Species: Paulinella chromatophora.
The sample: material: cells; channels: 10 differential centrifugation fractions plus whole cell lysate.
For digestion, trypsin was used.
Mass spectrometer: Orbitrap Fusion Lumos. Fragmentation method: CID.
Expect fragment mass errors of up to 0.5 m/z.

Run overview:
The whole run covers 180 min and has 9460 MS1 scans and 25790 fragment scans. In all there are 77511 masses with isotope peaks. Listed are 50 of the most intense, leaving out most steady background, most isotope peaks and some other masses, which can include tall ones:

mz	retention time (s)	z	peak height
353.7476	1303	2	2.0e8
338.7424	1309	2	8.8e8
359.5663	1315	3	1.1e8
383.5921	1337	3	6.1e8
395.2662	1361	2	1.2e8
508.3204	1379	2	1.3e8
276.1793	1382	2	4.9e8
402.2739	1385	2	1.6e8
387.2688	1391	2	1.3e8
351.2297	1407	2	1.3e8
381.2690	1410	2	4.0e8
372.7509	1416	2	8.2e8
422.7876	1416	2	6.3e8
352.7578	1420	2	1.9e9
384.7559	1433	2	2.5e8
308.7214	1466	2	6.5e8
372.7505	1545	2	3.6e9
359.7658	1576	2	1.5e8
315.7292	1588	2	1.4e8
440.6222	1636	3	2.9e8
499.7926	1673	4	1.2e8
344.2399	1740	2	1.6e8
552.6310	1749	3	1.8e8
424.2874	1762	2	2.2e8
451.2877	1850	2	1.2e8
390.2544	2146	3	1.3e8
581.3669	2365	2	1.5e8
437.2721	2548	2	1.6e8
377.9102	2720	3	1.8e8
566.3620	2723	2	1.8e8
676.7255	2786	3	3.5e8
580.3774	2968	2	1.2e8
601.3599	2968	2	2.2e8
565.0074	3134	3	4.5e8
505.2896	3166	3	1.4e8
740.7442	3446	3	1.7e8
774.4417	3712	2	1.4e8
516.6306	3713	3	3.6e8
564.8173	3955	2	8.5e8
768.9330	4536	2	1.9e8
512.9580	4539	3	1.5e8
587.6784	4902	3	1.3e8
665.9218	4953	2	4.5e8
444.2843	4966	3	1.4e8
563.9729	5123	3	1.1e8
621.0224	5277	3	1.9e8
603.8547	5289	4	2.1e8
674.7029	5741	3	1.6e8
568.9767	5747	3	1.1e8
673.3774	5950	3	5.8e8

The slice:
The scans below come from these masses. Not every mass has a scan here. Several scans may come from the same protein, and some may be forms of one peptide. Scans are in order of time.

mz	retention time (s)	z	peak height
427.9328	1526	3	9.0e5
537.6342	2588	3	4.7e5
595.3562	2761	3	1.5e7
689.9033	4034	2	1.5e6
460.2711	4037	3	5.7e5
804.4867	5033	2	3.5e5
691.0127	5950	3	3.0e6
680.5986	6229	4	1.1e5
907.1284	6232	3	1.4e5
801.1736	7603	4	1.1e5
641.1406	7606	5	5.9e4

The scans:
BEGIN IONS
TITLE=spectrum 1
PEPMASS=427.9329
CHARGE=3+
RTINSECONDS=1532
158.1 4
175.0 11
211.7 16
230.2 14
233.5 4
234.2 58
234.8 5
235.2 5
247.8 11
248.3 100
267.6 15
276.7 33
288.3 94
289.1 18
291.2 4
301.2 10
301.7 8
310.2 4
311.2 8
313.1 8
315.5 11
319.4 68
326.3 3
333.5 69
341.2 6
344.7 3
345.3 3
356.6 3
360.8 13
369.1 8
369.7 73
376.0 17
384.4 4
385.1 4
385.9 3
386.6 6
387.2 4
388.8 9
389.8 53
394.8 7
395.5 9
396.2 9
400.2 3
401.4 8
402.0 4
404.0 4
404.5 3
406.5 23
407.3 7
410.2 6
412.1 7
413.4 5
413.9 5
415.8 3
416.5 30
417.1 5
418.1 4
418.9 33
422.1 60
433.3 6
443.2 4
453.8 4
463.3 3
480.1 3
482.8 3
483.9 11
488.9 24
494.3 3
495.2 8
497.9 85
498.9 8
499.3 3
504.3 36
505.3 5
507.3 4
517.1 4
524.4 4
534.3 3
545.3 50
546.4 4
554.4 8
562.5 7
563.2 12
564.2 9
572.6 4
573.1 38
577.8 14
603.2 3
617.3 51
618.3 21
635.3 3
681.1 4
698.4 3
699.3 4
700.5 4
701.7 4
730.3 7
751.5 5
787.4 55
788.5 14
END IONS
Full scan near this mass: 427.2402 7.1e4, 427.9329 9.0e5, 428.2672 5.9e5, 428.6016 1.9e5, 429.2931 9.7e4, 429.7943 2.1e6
Labelled peaks: [(175.0, "y1"), (248.3, "b2++"), (276.7, "b3++"), (288.3, "y2"), (333.5, "b4++"), (389.8, "b5++"), (422.1, "parent-H2O+++"), (488.9, "b7-H2O++"), (495.2, "b2"), (497.9, "b7++"), (504.3, "y4"), (505.3, "y4 M+1"), (573.1, "y8++"), (617.3, "y5"), (618.3, "y5 M+1"), (787.4, "y7"), (788.5, "y7 M+1")]
Peptide call: HK(tmt)GLISEIR - 99%
Source protein: Fructose-1,6-bisphosphatase/sedoheptulose-1,7-bis phosphatase (glpX, B1X448, Paulinella chromatophora)

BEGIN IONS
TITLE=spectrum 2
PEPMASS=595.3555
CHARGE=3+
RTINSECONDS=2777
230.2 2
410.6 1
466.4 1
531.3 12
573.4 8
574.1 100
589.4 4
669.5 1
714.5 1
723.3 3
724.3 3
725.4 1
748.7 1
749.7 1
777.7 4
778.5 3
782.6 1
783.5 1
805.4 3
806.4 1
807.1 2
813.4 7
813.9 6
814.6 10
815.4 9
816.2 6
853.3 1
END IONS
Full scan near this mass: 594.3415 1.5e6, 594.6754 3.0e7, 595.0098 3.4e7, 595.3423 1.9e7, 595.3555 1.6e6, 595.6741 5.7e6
Labelled peaks: none
Peptide call: unassigned

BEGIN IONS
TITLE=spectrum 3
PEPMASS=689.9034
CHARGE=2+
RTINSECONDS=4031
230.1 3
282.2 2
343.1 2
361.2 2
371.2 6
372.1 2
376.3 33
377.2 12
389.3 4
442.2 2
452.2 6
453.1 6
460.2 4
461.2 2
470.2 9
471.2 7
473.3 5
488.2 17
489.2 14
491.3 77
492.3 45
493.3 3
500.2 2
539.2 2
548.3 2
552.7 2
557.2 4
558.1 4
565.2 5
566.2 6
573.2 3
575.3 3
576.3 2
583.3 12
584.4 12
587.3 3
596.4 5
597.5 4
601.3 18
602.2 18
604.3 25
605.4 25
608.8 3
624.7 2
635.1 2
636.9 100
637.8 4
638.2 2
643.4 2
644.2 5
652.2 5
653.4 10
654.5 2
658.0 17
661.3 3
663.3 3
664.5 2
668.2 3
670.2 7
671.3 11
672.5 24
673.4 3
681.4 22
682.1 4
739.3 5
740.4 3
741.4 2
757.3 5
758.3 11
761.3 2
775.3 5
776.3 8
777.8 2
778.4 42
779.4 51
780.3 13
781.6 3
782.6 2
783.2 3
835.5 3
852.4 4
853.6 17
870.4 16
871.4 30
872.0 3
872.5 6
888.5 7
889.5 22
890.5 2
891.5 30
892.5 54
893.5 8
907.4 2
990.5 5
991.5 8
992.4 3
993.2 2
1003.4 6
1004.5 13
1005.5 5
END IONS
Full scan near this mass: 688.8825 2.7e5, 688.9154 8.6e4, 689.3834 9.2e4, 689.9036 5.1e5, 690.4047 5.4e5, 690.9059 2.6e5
Labelled peaks: [(371.2, "b4-H2O"), (376.3, "y1"), (377.2, "y1 M+1"), (389.3, "b4"), (460.2, "a5"), (470.2, "b5-H2O"), (473.3, "y2-H2O"), (488.2, "b5"), (491.3, "y2"), (583.3, "b6-H2O"), (601.3, "b6"), (604.3, "y3"), (757.3, "b8-H2O"), (775.3, "b8"), (778.4, "y5"), (870.4, "b9-H2O"), (888.5, "b9"), (891.5, "y6"), (990.5, "y7")]
Peptide call: TSSLVISSLDK(tmt) - 99%
Source protein: Fructose-1,6-bisphosphatase/sedoheptulose-1,7-bis phosphatase (glpX, B1X448, Paulinella chromatophora)

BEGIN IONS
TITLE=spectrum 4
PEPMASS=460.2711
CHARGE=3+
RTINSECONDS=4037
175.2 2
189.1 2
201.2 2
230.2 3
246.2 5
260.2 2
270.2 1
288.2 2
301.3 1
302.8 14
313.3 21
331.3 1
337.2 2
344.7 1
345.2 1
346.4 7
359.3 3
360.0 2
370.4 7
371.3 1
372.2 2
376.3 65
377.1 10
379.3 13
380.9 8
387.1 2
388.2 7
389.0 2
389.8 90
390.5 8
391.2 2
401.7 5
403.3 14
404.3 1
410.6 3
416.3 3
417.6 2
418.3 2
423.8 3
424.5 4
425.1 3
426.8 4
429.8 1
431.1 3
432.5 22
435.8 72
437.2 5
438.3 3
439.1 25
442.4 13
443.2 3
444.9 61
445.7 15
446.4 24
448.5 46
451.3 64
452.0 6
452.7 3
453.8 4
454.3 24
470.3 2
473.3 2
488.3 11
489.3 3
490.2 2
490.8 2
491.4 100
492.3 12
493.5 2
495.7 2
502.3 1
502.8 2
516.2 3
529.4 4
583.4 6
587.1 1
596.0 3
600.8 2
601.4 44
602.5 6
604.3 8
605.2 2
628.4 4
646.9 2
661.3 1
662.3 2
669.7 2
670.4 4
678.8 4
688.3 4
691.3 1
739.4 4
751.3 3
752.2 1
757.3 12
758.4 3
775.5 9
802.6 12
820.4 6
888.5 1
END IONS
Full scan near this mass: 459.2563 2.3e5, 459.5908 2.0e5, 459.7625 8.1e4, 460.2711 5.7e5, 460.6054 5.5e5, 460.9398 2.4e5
Same neutral mass as scan 3, at another charge and at about the same time. The peaks in common include that scan's b5, b6, b8, y1, y2 and y3.
Labelled peaks: [(302.8, "y3++"), (359.3, "y1-NH3"), (376.3, "y1"), (379.3, "b8-H2O++"), (380.9, "y5-H2O++"), (388.2, "b8++"), (389.8, "y5++"), (435.8, "b9-H2O++"), (444.9, "b9++"), (446.4, "y6++"), (454.3, "parent-H2O+++"), (470.3, "b5-H2O"), (488.3, "b5"), (489.3, "b5 M+1"), (491.4, "y2"), (492.3, "y2 M+1"), (583.4, "b6-H2O"), (596.0, "y9++"), (601.4, "b6"), (602.5, "b6 M+1"), (604.3, "y3"), (605.2, "y3 M+1"), (670.4, "b7-H2O"), (775.5, "b8")]
Peptide call: TSSLVISSLDK(tmt) - 99%
Source protein: Fructose-1,6-bisphosphatase/sedoheptulose-1,7-bis phosphatase (glpX, B1X448, Paulinella chromatophora)

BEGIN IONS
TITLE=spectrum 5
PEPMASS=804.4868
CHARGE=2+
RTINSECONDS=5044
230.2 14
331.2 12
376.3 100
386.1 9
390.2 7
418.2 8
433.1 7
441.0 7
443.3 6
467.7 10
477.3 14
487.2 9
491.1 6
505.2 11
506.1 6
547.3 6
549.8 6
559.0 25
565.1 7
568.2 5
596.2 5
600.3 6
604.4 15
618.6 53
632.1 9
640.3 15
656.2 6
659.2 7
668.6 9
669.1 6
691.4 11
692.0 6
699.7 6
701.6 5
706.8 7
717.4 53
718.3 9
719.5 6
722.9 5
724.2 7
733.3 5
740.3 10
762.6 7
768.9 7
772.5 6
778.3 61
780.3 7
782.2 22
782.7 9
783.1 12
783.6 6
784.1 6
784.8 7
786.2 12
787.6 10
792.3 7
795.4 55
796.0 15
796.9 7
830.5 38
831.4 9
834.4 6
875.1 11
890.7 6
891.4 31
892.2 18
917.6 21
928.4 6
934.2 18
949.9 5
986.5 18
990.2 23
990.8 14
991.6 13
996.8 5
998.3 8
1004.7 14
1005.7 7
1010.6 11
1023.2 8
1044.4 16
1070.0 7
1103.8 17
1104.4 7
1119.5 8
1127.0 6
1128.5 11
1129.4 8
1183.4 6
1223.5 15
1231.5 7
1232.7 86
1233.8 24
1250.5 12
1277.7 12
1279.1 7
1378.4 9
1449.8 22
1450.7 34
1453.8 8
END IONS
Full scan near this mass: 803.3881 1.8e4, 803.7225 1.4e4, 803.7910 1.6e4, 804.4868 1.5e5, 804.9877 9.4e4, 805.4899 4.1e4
Relative to scan 3, this peptide measures about 229.17 Da heavier. The peaks in common include scan 3's y1, y2, y3, y5, y6 and y7. Moved by the same mass: that scan's b4 to 618.6, b5 to 717.4, b6 to 830.5, b8 to 1004.7.
Labelled peaks: [(331.2, "b1"), (376.3, "y1"), (418.2, "b2"), (477.3, "a3"), (487.2, "b3-H2O or y7-H2O++"), (491.1, "y2"), (505.2, "b3"), (600.3, "b4-H2O"), (604.4, "y3"), (618.6, "b4"), (691.4, "y4"), (717.4, "b5"), (718.3, "b5 M+1"), (778.3, "y5"), (795.4, "parent-H2O++"), (830.5, "b6"), (831.4, "b6 M+1"), (891.4, "y6"), (892.2, "y6 M+1"), (917.6, "b7"), (986.5, "b8-H2O"), (990.8, "y7"), (1004.7, "b8"), (1005.7, "b8 M+1"), (1103.8, "y8"), (1232.7, "b10"), (1233.8, "b10 M+1"), (1277.7, "y10")]
Peptide call: (tmt)-TSSLVISSLDK(tmt) - 99%
Source protein: Fructose-1,6-bisphosphatase/sedoheptulose-1,7-bis phosphatase (glpX, B1X448, Paulinella chromatophora)

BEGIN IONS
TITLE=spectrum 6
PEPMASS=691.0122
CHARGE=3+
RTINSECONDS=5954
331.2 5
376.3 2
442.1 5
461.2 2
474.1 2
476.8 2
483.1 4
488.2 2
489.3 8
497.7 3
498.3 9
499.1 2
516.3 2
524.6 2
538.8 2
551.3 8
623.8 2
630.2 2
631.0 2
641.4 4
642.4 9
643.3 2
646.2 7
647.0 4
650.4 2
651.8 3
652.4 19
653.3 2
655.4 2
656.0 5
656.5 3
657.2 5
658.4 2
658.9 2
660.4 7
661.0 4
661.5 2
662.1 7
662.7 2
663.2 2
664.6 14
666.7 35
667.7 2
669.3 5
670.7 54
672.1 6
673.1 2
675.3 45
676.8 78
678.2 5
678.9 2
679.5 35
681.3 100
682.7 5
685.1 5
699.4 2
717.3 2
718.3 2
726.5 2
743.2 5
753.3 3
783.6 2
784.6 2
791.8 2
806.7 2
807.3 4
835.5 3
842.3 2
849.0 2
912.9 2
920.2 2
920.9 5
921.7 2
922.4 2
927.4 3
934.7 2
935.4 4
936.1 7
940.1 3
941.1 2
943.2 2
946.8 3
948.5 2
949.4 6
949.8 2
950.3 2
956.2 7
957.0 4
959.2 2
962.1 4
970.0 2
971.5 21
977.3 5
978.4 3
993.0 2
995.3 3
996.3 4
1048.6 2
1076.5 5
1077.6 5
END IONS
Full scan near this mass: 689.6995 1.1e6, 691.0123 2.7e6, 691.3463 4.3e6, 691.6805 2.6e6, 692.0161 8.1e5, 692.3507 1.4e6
Labelled peaks: none
Peptide call: unassigned

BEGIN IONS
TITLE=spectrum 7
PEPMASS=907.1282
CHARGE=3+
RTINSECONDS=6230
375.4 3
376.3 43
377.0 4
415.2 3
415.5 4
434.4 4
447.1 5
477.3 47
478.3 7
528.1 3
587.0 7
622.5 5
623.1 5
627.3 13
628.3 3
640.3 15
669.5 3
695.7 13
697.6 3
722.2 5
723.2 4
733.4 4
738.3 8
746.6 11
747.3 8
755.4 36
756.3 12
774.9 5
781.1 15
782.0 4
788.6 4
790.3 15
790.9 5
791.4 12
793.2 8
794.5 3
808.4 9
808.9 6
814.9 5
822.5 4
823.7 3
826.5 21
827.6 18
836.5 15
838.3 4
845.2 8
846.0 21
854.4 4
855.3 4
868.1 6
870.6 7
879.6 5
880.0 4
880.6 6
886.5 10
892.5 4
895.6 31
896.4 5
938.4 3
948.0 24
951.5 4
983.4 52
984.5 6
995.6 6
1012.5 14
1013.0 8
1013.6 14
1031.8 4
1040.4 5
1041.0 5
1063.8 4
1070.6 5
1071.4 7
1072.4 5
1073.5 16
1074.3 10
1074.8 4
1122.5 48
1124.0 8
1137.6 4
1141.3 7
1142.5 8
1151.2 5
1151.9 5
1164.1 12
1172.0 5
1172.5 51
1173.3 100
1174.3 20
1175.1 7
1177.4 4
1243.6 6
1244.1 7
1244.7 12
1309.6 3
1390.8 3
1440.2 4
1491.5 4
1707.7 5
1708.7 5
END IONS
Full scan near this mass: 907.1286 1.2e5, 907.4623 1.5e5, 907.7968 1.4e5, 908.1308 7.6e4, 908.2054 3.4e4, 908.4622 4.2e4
Labelled peaks: [(376.3, "y1"), (415.2, "b2"), (477.3, "y2"), (478.3, "y2 M+1"), (627.3, "b4"), (628.3, "b4 M+1"), (640.3, "y3"), (695.7, "b11++"), (746.6, "b12++"), (755.4, "y4"), (756.3, "y4 M+1"), (790.3, "b13++ or b5"), (808.4, "y5-H2O"), (826.5, "y5"), (854.4, "b14++"), (983.4, "b16++"), (1012.5, "y6"), (1073.5, "b8"), (1074.3, "b8 M+1"), (1122.5, "b18++"), (1172.5, "b19++ or b9"), (1243.6, "b10"), (1390.8, "b11")]
Peptide call: (tmt)-GQLVYDPAVAM(ox)TSEWADYTK(tmt) - 99%
Source protein: Fructose-1,6-bisphosphatase/sedoheptulose-1,7-bis phosphatase (glpX, B1X448, Paulinella chromatophora)

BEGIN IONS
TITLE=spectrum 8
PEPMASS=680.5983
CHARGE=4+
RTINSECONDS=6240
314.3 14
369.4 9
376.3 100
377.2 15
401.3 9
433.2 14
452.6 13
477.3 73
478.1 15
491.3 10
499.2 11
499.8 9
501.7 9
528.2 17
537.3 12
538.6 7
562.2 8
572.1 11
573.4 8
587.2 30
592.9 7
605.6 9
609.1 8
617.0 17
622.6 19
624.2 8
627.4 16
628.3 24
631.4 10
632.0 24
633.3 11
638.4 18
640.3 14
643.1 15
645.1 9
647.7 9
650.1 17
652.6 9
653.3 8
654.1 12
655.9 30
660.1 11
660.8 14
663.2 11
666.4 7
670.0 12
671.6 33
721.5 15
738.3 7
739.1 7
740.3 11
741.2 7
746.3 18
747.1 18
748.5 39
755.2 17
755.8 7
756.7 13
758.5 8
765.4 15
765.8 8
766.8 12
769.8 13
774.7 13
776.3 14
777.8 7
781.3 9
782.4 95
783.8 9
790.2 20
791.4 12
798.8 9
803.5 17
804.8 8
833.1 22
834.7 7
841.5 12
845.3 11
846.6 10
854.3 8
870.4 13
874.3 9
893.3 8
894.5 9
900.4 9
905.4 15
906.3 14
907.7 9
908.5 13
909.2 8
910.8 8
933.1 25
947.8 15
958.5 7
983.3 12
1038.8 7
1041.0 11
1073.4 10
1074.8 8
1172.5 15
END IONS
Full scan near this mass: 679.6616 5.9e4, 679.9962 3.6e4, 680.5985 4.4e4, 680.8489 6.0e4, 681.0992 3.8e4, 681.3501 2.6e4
Same neutral mass as scan 7, in a different charge state and at about the same time. Recurring here: scan 7's b8, b12++, b14++, y1, y2, y3 and y4.
Labelled peaks: [(376.3, "y1"), (377.2, "y1 M+1"), (477.3, "y2"), (528.2, "b3"), (640.3, "y3"), (738.3, "y4-NH3"), (739.1, "y10++"), (746.3, "b12++"), (755.2, "y4"), (790.2, "b5 or b13++"), (854.3, "b14++"), (905.4, "b6"), (1073.4, "b8"), (1172.5, "b9 or b19++")]
Peptide call: (tmt)-GQLVYDPAVAM(ox)TSEWADYTK(tmt) - 98%
Source protein: Fructose-1,6-bisphosphatase/sedoheptulose-1,7-bis phosphatase (glpX, B1X448, Paulinella chromatophora)

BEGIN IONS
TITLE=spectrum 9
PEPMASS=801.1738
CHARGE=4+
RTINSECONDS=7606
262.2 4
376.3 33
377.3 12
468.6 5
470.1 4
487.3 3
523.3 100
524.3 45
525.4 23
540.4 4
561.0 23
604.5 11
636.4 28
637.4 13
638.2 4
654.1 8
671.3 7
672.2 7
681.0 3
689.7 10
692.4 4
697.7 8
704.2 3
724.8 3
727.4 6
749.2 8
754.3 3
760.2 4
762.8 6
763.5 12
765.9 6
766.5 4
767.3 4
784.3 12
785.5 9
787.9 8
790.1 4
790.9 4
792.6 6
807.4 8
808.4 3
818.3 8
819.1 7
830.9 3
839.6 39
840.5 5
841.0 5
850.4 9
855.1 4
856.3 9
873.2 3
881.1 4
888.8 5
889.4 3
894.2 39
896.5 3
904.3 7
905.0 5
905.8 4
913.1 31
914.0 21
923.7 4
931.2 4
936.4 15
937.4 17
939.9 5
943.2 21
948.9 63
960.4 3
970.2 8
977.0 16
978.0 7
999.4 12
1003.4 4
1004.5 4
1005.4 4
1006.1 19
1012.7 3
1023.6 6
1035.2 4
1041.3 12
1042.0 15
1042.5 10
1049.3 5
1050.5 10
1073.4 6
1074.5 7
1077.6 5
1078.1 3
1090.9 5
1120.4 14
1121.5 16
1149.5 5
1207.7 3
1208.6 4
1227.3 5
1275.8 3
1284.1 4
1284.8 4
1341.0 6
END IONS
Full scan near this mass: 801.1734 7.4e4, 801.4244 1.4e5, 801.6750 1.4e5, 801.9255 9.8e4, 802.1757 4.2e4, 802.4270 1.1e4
Labelled peaks: [(376.3, "y1"), (377.3, "y1 M+1"), (523.3, "y2"), (524.3, "y2 M+1"), (604.5, "b9++"), (636.4, "y3"), (637.4, "y3 M+1"), (654.1, "y11++"), (692.4, "b4"), (807.4, "b5"), (808.4, "b5 M+1"), (839.6, "b14++"), (905.0, "y16++"), (913.1, "b15++"), (936.4, "b6"), (948.9, "b16++"), (977.0, "b17++"), (1042.0, "y19++"), (1120.4, "b8")]
Peptide call: (tmt)-VYEADELASGENVAFAGGGITDGLLFK(tmt) - 99%
Source protein: Fructose-1,6-bisphosphatase/sedoheptulose-1,7-bis phosphatase (glpX, B1X448, Paulinella chromatophora)

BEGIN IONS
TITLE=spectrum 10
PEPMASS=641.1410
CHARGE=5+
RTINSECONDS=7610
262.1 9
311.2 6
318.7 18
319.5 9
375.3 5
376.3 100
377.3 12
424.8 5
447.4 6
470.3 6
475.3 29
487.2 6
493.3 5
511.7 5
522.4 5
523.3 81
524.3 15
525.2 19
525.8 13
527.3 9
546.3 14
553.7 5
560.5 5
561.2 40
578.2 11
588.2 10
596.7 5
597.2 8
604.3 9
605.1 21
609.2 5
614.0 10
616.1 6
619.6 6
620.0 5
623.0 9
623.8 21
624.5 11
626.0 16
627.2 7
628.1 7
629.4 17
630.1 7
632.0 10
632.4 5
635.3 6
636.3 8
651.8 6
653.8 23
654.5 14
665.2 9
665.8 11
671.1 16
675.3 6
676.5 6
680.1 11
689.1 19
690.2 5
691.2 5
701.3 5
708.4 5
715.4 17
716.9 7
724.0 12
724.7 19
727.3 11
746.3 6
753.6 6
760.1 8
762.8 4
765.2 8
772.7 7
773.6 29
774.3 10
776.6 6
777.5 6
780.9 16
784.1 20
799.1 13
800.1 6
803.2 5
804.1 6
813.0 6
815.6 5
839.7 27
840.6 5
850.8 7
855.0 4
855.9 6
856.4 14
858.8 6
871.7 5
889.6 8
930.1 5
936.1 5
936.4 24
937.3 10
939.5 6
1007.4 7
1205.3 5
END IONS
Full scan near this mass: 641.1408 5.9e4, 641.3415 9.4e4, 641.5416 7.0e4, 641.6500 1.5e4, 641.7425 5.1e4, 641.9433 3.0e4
Same neutral mass as scan 9, at another charge and at about the same time. Shared peaks include scan 9's b6, y1, y2 and y3.
Labelled peaks: [(262.1, "y2++"), (318.7, "y3++"), (376.3, "y1"), (377.3, "y1 M+1"), (523.3, "y2"), (524.3, "y2 M+1"), (561.2, "b8++"), (636.3, "y3"), (839.7, "b14++ or y15-NH3++"), (936.4, "b6"), (937.3, "b6 M+1")]
Peptide call: (tmt)-VYEADELASGENVAFAGGGITDGLLFK(tmt) - 90%
Source protein: Fructose-1,6-bisphosphatase/sedoheptulose-1,7-bis phosphatase (glpX, B1X448, Paulinella chromatophora)

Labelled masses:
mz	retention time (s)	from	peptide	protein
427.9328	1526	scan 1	HK(tmt)GLISEIR	glpX
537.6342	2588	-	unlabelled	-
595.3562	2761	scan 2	unlabelled	-
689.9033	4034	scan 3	TSSLVISSLDK(tmt)	glpX
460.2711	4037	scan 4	TSSLVISSLDK(tmt)	glpX
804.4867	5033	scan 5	(tmt)-TSSLVISSLDK(tmt)	glpX
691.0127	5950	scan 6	unlabelled	-
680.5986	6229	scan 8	(tmt)-GQLVYDPAVAM(ox)TSEWADYTK(tmt)	glpX
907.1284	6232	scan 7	(tmt)-GQLVYDPAVAM(ox)TSEWADYTK(tmt)	glpX
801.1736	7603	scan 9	(tmt)-VYEADELASGENVAFAGGGITDGLLFK(tmt)	glpX
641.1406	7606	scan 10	(tmt)-VYEADELASGENVAFAGGGITDGLLFK(tmt)	glpX

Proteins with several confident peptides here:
- Scans 1, 3, 4, 5, 7, 8, 9 and 10: 4 peptides of Fructose-1,6-bisphosphatase/sedoheptulose-1,7-bis phosphatase (glpX, B1X448, Paulinella chromatophora). These scans cover residues 167-175, 230-249, 267-293 and 304-314 of its 334 residues.